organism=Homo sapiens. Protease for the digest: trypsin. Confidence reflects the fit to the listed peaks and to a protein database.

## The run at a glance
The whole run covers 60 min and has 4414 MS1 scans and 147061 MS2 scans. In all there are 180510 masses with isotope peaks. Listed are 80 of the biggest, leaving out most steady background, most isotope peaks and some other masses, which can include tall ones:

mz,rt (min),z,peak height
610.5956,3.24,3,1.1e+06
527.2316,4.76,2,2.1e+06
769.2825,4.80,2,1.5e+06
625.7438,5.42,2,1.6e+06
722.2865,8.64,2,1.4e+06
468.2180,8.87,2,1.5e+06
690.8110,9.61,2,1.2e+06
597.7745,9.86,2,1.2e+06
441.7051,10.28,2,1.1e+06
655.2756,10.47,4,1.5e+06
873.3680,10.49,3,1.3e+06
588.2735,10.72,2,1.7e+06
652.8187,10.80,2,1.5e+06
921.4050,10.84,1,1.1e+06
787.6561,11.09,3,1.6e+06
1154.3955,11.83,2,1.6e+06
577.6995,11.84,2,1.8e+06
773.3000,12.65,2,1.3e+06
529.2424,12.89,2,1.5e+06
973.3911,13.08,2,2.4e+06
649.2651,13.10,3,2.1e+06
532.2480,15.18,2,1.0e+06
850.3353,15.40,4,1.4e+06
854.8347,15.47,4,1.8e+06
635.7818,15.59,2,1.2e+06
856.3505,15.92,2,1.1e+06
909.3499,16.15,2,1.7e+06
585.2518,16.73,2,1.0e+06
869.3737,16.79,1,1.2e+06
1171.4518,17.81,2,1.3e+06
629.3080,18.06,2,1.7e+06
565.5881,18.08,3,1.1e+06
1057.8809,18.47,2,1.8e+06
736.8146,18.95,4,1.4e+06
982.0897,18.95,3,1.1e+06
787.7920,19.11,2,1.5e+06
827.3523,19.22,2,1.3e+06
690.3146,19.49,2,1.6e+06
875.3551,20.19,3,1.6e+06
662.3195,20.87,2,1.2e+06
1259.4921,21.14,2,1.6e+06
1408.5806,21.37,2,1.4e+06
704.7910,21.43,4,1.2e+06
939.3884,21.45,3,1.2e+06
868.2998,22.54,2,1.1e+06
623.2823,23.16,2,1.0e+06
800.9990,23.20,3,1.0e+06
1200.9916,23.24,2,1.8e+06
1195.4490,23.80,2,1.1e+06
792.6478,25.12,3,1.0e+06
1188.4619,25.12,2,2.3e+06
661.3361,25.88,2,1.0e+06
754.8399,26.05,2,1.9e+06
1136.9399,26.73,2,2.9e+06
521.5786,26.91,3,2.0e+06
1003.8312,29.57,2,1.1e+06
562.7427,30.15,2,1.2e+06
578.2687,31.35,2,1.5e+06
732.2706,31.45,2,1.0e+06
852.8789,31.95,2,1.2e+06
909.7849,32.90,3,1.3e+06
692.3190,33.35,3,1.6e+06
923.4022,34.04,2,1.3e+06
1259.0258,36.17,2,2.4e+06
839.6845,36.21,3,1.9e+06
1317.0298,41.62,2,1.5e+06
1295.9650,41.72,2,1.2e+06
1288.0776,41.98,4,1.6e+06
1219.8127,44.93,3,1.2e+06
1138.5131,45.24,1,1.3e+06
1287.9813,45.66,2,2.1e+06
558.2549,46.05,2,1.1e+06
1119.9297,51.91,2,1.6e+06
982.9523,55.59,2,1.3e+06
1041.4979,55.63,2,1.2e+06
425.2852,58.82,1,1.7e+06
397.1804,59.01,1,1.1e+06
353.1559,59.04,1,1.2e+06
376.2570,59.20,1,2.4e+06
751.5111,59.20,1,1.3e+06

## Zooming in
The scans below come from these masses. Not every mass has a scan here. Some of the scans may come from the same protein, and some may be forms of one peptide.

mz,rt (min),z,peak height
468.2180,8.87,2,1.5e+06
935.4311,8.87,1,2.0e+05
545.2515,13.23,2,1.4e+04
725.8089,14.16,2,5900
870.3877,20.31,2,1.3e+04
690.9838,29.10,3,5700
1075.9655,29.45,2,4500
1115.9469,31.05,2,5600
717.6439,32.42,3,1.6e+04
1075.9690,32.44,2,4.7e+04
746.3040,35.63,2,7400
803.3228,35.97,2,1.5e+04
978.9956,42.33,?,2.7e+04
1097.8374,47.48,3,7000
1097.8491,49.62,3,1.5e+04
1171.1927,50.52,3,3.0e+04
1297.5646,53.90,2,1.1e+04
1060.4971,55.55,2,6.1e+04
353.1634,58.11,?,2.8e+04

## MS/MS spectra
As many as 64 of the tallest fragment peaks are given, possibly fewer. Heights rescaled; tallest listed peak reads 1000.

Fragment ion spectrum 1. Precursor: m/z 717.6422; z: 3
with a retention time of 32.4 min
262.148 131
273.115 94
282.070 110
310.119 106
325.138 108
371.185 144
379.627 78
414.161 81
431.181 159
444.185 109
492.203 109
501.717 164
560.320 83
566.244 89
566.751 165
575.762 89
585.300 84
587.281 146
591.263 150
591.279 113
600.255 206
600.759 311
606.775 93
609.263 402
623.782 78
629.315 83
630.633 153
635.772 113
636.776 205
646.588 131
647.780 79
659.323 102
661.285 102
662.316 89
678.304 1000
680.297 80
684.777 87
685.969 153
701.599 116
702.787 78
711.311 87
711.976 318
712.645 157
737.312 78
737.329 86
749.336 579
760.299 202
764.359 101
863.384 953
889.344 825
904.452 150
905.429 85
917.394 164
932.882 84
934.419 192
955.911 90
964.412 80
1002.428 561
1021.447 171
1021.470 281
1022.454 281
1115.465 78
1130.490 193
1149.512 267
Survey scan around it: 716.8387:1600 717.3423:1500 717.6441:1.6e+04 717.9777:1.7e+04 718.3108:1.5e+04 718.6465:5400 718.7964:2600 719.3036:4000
Match: IHVS(+79.97)DQELQSANASVDDSR
Match confidence: almost certain
Peak identities: y(2) 262.148 | y(4) 492.203 | b(8)++ 501.717 | y(11)-NH3++ 566.751 | y(5) 591.279 | b(10)-H2O++ 600.255 | b(10)++ 609.263 | b(11)-H2O++ 635.772 | y(6) 678.304 | prec-NH3+++ 711.976 | y(7) 749.336 | b(6) 760.299 | y(8) 863.384 | b(7) 889.344 | b(8)-H3PO4 904.452 | y(9)-NH3 917.394 | y(9) 934.419 | b(8) 1002.428 | y(10) 1021.447 | b(9) 1130.490 | y(11) 1149.512

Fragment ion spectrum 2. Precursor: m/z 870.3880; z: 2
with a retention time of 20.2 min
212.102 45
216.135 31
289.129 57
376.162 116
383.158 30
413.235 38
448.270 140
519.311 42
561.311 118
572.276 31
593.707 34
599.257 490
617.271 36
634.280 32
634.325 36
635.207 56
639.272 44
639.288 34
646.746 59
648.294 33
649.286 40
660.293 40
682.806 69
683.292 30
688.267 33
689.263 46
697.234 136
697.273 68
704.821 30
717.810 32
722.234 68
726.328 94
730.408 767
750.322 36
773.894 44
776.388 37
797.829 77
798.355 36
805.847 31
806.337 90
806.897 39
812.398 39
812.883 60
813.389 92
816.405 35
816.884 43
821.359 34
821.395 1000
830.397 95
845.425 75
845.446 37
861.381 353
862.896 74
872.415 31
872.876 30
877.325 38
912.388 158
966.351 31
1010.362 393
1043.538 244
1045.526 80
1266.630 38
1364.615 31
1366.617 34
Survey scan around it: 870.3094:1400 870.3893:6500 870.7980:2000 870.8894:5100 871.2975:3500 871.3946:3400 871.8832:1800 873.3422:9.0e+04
Match: KC(+57.02)SPGS(+79.97)PTDPNATLSK
Match confidence: almost certain
Peak identities: internal PN 212.102 | y(2)-H2O 216.135 | b(2) 289.129 | b(3) 376.162 | y(4) 448.270 | y(5) 519.311 | b(6)-H3PO4 599.257 | y(12)++ 634.280 | internal PGS(+79.97)PTD 635.207 | b(12)++ 646.746 | b(13)-H3PO4++ 648.294 | y(13)++ 682.806 | b(13)-H2O++ 688.267 | b(6) 697.234 | b(13)++ 697.273 | b(14)-H3PO4++ 704.821 | y(14)-NH3++ 717.810 | y(14)++ 726.328 | y(7) 730.408 | y(15)-NH3++ 797.829 | y(15)++ 806.337 | prec-H3PO4++ 821.395 | y(8) 845.446 | prec-H2O++ 861.381 | b(8)-H2O 877.325 | b(9)-H3PO4 912.388 | b(9) 1010.362 | y(10) 1043.538 | y(13)-H3PO4 1266.630 | y(13) 1364.615

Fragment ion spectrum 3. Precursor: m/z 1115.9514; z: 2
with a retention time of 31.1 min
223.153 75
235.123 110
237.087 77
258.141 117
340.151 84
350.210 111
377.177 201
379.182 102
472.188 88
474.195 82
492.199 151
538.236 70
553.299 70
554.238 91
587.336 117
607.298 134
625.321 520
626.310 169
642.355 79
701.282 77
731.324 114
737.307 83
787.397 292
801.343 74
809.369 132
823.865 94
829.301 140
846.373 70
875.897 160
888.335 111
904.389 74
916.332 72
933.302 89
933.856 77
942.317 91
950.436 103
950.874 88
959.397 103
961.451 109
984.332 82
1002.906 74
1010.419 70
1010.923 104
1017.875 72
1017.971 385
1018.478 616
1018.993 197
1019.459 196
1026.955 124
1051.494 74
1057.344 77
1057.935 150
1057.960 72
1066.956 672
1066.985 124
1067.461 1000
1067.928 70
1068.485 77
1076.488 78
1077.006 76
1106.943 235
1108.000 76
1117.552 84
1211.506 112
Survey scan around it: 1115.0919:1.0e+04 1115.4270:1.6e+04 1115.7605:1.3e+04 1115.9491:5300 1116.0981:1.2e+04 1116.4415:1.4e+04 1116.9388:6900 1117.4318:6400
Match: IHVSDQELQS(+79.97)ANAS(+79.97)VDDSR
Match confidence: highly likely
Peak identities: a(2) 223.153 | b(3) 350.210 | y(3) 377.177 | y(4)-H2O 474.195 | y(4) 492.199 | y(7)-H3PO4 731.324 | b(13)++ 737.307 | b(7) 809.369 | y(7) 829.301 | y(18)-H3PO4++ 1010.419 | y(18)-H3PO4++ iso1 1010.923 | prec-H3PO4++ 1066.956 | prec-H3PO4++ iso1 1067.461 | prec-H2O++ 1106.943

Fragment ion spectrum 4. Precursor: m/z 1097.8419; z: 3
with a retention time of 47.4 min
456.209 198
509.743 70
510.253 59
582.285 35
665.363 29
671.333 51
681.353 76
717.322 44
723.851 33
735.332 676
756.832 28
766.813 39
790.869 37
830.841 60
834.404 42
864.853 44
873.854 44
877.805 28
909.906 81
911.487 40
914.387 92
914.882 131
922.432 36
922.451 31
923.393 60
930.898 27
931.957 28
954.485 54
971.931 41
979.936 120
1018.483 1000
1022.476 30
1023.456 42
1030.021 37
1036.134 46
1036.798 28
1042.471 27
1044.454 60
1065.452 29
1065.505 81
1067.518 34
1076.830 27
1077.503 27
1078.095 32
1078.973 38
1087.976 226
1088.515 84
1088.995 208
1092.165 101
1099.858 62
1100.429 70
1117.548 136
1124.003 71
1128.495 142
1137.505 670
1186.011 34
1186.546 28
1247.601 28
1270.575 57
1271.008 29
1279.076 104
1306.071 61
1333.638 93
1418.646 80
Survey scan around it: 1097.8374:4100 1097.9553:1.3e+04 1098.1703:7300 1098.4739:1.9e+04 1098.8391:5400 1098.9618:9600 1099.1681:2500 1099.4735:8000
Match: not identified

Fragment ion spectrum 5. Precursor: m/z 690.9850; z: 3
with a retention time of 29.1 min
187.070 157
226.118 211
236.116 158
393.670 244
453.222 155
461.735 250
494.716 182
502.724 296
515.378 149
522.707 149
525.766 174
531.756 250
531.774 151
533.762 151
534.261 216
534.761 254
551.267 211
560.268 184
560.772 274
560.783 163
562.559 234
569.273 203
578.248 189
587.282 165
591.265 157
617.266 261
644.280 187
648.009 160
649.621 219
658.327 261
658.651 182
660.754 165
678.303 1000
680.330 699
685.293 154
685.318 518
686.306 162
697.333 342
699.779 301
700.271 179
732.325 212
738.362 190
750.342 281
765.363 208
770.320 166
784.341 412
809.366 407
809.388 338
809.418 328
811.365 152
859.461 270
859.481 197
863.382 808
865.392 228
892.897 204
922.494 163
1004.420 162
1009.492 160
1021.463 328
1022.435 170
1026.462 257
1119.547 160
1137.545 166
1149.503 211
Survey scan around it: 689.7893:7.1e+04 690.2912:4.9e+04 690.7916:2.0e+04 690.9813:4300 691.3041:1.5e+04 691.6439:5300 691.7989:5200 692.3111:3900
Against scan 1, this peptide measures about 79.97 Da lighter. Recurring here: scan 1's y(5), y(6), y(8), y(10) and y(11). Shifted by that mass, divided by the ion's charge: that scan's b(6) to 680.330, b(7) to 809.388, b(8)++ to 461.735, b(10)++ to 569.273.
Match: IHVSDQELQSANASVDDSR
Match confidence: highly likely
Peak identities: b(8)-NH3++ 453.222 | b(8)++ 461.735 | y(10)-NH3++ 502.724 | b(9)++ 525.766 | b(5)-H2O 534.261 | b(10)-H2O++ 560.268 | b(10)-NH3++ 560.772 | b(10)++ 569.273 | y(5) 591.265 | y(6) 678.303 | b(6) 680.330 | prec-NH3+++ 685.318 | b(13)++ 697.333 | y(7)-NH3 732.325 | y(15)-NH3++ 809.366 | b(7) 809.388 | y(8) 863.382 | y(10)-NH3 1004.420 | y(10) 1021.463 | b(10)-H2O 1119.547 | b(10) 1137.545 | y(11) 1149.503

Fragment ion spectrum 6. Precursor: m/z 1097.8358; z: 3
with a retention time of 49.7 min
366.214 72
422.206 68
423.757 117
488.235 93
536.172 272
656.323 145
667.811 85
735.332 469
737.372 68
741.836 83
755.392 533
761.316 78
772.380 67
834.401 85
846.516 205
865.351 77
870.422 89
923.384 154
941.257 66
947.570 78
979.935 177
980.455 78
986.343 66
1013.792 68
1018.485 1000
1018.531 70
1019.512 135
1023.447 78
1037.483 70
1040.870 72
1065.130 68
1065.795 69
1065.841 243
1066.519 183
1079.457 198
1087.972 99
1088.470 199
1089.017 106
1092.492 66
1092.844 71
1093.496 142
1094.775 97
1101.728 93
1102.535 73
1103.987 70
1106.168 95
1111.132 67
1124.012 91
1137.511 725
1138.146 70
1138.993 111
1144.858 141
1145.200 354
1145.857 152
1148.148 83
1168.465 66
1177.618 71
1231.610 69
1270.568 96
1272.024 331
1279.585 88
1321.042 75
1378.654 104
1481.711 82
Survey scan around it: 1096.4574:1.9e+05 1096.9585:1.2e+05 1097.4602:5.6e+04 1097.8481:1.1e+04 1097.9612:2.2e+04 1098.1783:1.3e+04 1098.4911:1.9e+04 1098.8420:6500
Match: VS(+79.97)GPDPKPGSNC(+57.02)SPAQSVLSEVPSVPTN(+0.98)GM(+15.99)AK
Match confidence: less likely
Peak identities: y(4) 422.206 | b(5) 536.172 | y(7) 735.332 | b(7) 761.316 | y(8) 834.401 | b(17)-NH3++ 865.351 | b(18)++ 923.384 | b(19)++ 979.935 | y(10) 1018.485 | b(20)++ 1023.447 | b(21)-NH3++ 1079.457 | b(21)++ 1087.972 | b(21)++ iso1 1088.470 | b(22)++ 1137.511 | b(25)-NH3++ 1270.568 | y(27)++ 1378.654

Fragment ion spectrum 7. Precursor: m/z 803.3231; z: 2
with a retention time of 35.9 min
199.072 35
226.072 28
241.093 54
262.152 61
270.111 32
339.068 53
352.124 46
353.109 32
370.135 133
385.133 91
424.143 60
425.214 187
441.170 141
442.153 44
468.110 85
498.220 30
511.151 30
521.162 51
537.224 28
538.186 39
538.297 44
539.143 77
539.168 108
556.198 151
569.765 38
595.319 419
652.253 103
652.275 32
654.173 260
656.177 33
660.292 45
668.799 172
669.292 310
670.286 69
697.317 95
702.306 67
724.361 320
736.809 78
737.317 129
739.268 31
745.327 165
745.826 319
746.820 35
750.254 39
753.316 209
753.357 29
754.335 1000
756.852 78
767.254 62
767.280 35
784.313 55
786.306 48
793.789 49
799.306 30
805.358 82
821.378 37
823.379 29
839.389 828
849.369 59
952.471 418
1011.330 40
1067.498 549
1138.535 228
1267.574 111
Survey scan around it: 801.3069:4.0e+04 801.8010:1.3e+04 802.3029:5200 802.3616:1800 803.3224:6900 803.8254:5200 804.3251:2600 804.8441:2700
Match: NGS(+79.97)EADIDEGLYSR
Match confidence: almost certain
Peak identities: b(3)-H3PO4 241.093 | y(2) 262.152 | b(3) 339.068 | b(4)-H3PO4 370.135 | y(3) 425.214 | b(5)-H3PO4 441.170 | b(4) 468.110 | a(5) 511.151 | y(4) 538.297 | b(5) 539.143 | b(6)-H3PO4 556.198 | y(10)++ 569.765 | y(5) 595.319 | b(6) 654.173 | y(12)-H3PO4++ 668.799 | b(7)-H3PO4 669.292 | y(13)-H3PO4++ 697.317 | y(6) 724.361 | a(7) 739.268 | prec-H3PO4++ 754.335 | b(7) 767.254 | b(8)-H3PO4 784.313 | y(7)-H2O 821.378 | y(7) 839.389 | y(8) 952.471 | b(9) 1011.330 | y(9) 1067.498 | y(10) 1138.535 | y(11) 1267.574

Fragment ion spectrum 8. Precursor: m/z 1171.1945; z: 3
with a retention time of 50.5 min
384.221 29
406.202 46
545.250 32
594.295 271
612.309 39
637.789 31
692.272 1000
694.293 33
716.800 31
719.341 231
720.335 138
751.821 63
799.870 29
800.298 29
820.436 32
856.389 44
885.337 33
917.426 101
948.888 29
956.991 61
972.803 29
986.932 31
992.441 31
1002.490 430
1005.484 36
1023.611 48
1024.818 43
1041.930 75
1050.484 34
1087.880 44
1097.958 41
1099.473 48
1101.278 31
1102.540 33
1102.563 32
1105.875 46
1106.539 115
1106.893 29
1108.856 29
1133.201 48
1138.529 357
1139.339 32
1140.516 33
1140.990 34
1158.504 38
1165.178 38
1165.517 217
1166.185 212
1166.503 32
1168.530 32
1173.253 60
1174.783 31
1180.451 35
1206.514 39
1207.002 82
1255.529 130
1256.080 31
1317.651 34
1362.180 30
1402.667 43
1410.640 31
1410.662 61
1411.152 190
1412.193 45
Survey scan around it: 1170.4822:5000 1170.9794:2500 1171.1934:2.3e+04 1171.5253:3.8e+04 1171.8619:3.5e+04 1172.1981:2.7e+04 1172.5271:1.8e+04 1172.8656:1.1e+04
Match: RVS(+79.97)GPDPKPGSNC(+57.02)S(+79.97)PAQSVLSEVPSVPTN(+0.98)GMAK
Match confidence: more likely than not
Peak identities: y(4) 406.202 | b(6)-H3PO4 594.295 | b(6) 692.272 | b(13)++ 716.800 | y(7) 719.341 | b(14)++ 800.298 | b(8) 917.426 | y(19)++ 956.991 | b(19)-H3PO4++ 992.441 | y(10) 1002.490 | b(20)++ 1097.958 | prec-H3PO4+++ 1138.529 | b(11)-H2O 1140.516 | b(11) 1158.504 | prec-H2O+++ 1165.178 | prec-NH3+++ 1165.517 | y(22)-H2O++ 1168.530 | b(23)++ 1255.529 | y(13) 1317.651 | y(27)++ 1410.640

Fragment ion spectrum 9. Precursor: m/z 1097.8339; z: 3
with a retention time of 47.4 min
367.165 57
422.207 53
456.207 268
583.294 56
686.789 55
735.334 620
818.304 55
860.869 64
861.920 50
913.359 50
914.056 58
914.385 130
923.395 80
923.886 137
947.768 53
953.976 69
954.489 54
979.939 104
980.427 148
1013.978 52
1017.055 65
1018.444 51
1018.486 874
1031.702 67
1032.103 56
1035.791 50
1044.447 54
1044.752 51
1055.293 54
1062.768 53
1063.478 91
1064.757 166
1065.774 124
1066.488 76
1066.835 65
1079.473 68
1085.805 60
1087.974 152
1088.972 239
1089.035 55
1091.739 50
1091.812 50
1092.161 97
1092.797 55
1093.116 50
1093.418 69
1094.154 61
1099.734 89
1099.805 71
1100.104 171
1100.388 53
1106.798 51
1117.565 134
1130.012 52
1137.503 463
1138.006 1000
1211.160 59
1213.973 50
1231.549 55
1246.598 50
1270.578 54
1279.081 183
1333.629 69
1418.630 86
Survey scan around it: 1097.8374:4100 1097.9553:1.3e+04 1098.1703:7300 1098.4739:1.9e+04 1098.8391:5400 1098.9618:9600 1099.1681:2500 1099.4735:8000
Match: VSGPDPKPGS(+79.97)NC(+57.02)SPAQSVLSEVPSVPTN(+0.98)GM(+15.99)AK
Match confidence: less likely
Peak identities: y(4) 422.207 | b(5) 456.207 | y(7) 735.334 | b(18)-H2O++ 914.385 | b(18)++ 923.395 | y(10)-CH4SO 954.489 | b(19)++ 979.939 | y(10) 1018.486 | b(21)++ 1087.974 | prec-NH3+++ 1092.161 | y(11) 1117.565 | b(22)++ 1137.503 | b(22)++ iso1 1138.006 | y(12) 1246.598 | b(25)-NH3++ 1270.578 | b(25)++ 1279.081 | y(13) 1333.629

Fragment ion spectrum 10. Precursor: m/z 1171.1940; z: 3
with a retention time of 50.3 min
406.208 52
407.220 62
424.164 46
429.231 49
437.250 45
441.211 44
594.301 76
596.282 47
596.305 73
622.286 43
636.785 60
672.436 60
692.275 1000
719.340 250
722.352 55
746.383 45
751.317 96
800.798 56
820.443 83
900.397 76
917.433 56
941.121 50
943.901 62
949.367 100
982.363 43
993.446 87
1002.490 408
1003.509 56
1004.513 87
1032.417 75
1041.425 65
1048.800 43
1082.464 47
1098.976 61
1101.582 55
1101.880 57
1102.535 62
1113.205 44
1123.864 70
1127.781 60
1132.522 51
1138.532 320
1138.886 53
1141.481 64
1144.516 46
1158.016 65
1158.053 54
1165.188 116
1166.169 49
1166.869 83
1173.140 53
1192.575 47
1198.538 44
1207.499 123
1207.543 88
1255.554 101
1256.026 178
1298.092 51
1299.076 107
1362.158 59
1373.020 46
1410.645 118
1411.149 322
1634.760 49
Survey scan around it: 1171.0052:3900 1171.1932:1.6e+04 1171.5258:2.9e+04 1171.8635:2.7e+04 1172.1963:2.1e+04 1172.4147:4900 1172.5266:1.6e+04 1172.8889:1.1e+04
Match: RVS(+79.97)GPDPKPGSNC(+57.02)S(+79.97)PAQSVLSEVPSVPTN(+0.98)GMAK
Match confidence: highly likely
Peak identities: y(4) 406.208 | internal VLSE 429.231 | b(6)-H3PO4 594.301 | y(6) 622.286 | b(12)++ 636.785 | b(6) 692.275 | y(7) 719.340 | b(14)-H3PO4++ 751.317 | b(8)-NH3 900.397 | b(8) 917.433 | y(10) 1002.490 | b(19)-H2O++ 1032.417 | b(19)++ 1041.425 | y(11) 1101.582 | prec-H3PO4+++ 1138.532 | b(21)++ 1141.481 | prec-H2O+++ 1165.188 | b(23)++ 1255.554 | y(25)++ 1298.092 | y(27)++ 1410.645 | y(27)++ iso1 1411.149

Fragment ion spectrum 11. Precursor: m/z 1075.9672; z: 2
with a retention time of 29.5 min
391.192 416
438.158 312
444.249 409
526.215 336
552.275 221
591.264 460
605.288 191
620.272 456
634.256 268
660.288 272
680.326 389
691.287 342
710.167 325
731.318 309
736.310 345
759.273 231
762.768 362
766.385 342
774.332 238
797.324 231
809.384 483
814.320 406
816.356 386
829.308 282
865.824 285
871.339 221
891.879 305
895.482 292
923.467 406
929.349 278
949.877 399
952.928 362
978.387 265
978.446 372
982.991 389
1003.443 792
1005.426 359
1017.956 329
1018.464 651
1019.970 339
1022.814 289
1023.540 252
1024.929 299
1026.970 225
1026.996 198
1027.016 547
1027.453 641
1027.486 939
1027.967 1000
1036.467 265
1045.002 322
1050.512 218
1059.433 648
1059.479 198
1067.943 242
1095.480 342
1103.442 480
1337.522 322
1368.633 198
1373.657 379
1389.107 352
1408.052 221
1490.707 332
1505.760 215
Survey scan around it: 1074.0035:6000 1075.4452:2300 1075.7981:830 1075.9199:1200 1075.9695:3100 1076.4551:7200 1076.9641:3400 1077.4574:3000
Match: IHVSDQELQSANASVDDS(+79.97)R
Match confidence: about even
Lower-ranked matches: IHVSDQELQSANAS(+79.97)VDDSR, about even
Peak identities (best match): b(5) 552.275 | y(6)-H3PO4 660.288 | b(6) 680.326 | y(7)-H3PO4 731.318 | y(13)++ 736.310 | b(7) 809.384 | y(7) 829.308 | y(10)-H3PO4 1003.443 | prec-H3PO4++ 1026.970 | b(9) 1050.512

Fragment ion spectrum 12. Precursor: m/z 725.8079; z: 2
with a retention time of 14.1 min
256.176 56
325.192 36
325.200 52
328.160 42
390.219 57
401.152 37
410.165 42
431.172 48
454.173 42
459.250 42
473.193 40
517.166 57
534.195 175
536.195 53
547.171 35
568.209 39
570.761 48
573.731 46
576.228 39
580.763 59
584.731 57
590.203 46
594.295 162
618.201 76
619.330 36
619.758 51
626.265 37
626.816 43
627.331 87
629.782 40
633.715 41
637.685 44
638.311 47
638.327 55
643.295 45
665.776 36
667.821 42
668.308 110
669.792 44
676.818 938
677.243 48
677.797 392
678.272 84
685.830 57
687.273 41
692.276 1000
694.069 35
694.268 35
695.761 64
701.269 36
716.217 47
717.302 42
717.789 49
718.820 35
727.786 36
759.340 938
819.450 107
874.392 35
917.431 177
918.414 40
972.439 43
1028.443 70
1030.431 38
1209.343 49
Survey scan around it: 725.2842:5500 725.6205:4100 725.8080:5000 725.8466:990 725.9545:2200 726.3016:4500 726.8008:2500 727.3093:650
Match: RVS(+79.97)GPDPKPGSNC(+57.02)
Match confidence: about even
Peak identities: b(2) 256.176 | b(3)-H3PO4 325.200 | y(5)-NH3 517.166 | y(5) 534.195 | b(11)-H2O++ 570.761 | b(6)-H3PO4 594.295 | prec-H3PO4++ 676.818 | b(6) 692.276 | prec-NH3++ 717.302 | y(7) 759.340 | b(8)-H3PO4 819.450 | b(8) 917.431 | y(10) 1028.443

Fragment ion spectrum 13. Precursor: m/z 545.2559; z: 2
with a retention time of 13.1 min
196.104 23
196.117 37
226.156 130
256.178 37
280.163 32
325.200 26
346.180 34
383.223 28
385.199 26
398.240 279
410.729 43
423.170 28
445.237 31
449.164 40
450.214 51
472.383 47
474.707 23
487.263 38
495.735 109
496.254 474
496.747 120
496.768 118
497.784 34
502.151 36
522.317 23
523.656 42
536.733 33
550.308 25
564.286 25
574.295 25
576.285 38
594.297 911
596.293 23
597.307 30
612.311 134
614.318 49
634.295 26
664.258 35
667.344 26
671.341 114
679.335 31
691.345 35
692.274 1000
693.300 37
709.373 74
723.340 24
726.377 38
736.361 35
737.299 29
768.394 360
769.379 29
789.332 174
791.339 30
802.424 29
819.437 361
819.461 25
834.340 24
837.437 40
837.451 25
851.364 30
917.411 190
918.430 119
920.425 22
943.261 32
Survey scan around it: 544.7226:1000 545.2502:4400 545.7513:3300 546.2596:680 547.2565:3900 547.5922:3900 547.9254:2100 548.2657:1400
Match: RVS(+79.97)GPDPKPG
Match confidence: almost certain
Peak identities: internal PK 226.156 | b(2) 256.178 | b(3)-H3PO4 325.200 | b(7)-H3PO4++ 346.180 | y(4) 398.240 | b(3) 423.170 | b(8)-H2O++ 450.214 | b(6)-H3PO4 594.297 | y(7) 667.344 | b(7)-H3PO4 691.345 | b(6) 692.274 | y(8)-H3PO4 736.361 | b(7) 789.332 | b(8)-H3PO4 819.437 | y(8) 834.340 | b(8) 917.411

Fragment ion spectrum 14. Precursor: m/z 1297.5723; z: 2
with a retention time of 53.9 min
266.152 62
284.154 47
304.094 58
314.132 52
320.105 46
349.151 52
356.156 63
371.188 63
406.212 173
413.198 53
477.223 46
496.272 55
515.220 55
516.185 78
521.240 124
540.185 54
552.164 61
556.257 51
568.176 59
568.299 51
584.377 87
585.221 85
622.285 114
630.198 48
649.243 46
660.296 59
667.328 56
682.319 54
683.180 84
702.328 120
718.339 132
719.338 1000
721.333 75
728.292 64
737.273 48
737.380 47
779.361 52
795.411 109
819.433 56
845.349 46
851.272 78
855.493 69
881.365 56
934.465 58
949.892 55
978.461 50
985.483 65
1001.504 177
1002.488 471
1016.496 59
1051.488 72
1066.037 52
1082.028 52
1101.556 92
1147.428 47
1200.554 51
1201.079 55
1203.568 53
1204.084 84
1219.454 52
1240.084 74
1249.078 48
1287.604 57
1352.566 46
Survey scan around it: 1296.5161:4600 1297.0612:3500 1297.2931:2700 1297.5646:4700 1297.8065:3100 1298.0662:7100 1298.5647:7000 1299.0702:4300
Match: PGSNC(+57.02)S(+79.97)PAQSVLSEVPSVPTNGMAK
Match confidence: highly likely
Peak identities: b(4) 356.156 | y(4) 406.212 | b(5) 516.185 | b(6) 683.180 | b(8) 851.272 | b(9)-H3PO4 881.365 | y(10) 1001.504 | b(11)-H2O 1147.428

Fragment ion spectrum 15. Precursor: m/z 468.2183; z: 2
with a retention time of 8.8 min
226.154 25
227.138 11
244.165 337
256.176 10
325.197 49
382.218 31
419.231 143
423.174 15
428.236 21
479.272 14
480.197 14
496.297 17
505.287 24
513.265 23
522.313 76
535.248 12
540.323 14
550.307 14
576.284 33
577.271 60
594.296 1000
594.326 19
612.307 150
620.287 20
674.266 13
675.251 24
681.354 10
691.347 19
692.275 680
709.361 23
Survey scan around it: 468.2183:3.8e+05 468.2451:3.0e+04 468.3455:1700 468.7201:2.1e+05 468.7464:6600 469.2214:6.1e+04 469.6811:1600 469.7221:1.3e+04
Relative to scan 13, this peptide measures about 154.08 Da lighter. The peaks in common include that scan's b(2), b(3) and b(6). Shifted by that mass: that scan's y(4) to 244.165 (y(2) here), y(7) to 513.265 (y(5) here).
Match: RVS(+79.97)GPDPK
Match confidence: almost certain
Peak identities: y(2)-H2O 226.154 | y(2)-NH3 227.138 | y(2) 244.165 | b(2) 256.176 | b(3)-H3PO4 325.197 | b(4)-H3PO4 382.218 | prec-H3PO4++ 419.231 | b(3) 423.174 | b(5)-H3PO4 479.272 | b(4) 480.197 | y(5) 513.265 | b(6)-H3PO4 594.296 | b(6)-H2O 674.266 | b(6)-NH3 675.251 | y(7)-H3PO4 681.354 | b(7)-H3PO4 691.347 | b(6) 692.275

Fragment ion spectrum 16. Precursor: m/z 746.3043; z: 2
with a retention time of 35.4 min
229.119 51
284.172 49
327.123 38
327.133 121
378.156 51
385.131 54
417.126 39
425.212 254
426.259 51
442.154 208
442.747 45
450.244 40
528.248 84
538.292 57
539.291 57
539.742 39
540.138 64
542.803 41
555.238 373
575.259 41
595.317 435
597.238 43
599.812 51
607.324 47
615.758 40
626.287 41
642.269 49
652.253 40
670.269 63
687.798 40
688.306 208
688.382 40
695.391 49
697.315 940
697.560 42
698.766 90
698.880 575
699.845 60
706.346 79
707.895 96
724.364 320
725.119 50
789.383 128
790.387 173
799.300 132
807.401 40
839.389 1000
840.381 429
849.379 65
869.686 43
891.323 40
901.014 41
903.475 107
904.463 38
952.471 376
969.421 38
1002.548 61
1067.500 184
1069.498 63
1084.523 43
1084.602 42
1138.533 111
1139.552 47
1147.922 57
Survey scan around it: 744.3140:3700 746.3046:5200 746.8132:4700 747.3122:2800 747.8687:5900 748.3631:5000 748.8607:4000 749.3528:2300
Against scan 7, the neutral mass is about 114.04 Da lighter. The peaks in common include scan 7's y(3), y(4), y(5), y(6), y(7), y(8), y(9) and y(10). Moved by the same mass: that scan's b(6) to 540.138 (b(5) here).
Match: GS(+79.97)EADIDEGLYSR
Match confidence: almost certain
Peak identities: internal DI 229.119 | b(4)-H3PO4 327.133 | y(3) 425.212 | b(5)-H3PO4 442.154 | y(4) 538.292 | b(5) 540.138 | b(6)-H3PO4 555.238 | y(5) 595.317 | b(7)-H3PO4 670.269 | prec-H3PO4++ 697.315 | y(6)-H2O 706.346 | y(6) 724.364 | b(8)-H3PO4 799.300 | y(7) 839.389 | y(8) 952.471 | b(10)-H3PO4 969.421 | y(9) 1067.500 | y(10) 1138.533

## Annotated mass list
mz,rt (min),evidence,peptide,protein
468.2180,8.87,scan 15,RVS(+79.97)GPDPK,UBA1
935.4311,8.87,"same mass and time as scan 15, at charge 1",RVS(+79.97)GPDPK,UBA1
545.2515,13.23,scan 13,RVS(+79.97)GPDPKPG,UBA1
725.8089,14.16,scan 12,RVS(+79.97)GPDPKPGSNC(+57.02) (uncertain),"UBA1, if the peptide is right"
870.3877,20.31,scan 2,KC(+57.02)SPGS(+79.97)PTDPNATLSK,FOXJ2
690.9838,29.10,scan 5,IHVSDQELQSANASVDDSR,UBA1
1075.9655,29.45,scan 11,IHVSDQELQSANASVDDS(+79.97)R (site uncertain),UBA1
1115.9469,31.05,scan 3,IHVSDQELQS(+79.97)ANAS(+79.97)VDDSR,UBA1
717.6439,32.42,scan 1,IHVS(+79.97)DQELQSANASVDDSR,UBA1
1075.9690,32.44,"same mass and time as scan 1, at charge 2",IHVS(+79.97)DQELQSANASVDDSR,UBA1
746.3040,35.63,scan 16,GS(+79.97)EADIDEGLYSR,UBA1
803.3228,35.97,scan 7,NGS(+79.97)EADIDEGLYSR,UBA1
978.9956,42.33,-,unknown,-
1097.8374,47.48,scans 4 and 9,VSGPDPKPGS(+79.97)NC(+57.02)SPAQSVLSEVPSVPTN(+0.98)GM(+15.99)AK (only a guess),"UBA1, if the peptide is right"
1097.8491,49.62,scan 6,VS(+79.97)GPDPKPGSNC(+57.02)SPAQSVLSEVPSVPTN(+0.98)GM(+15.99)AK (only a guess),"UBA1, if the peptide is right"
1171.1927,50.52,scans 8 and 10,RVS(+79.97)GPDPKPGSNC(+57.02)S(+79.97)PAQSVLSEVPSVPTN(+0.98)GMAK,UBA1
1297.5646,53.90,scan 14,PGSNC(+57.02)S(+79.97)PAQSVLSEVPSVPTNGMAK,UBA1
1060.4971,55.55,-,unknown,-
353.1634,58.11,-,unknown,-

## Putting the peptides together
- Scans 1, 3, 5, 7, 10, 11, 13, 14, 15 and 16: 7 peptides of Ubiquitin-like modifier-activating enzyme 1 (UBA1, P22314). These scans cover residues 11-57 and 807-825 of its 1058 residues. Scans 6, 8, 9 and 12 may belong here too.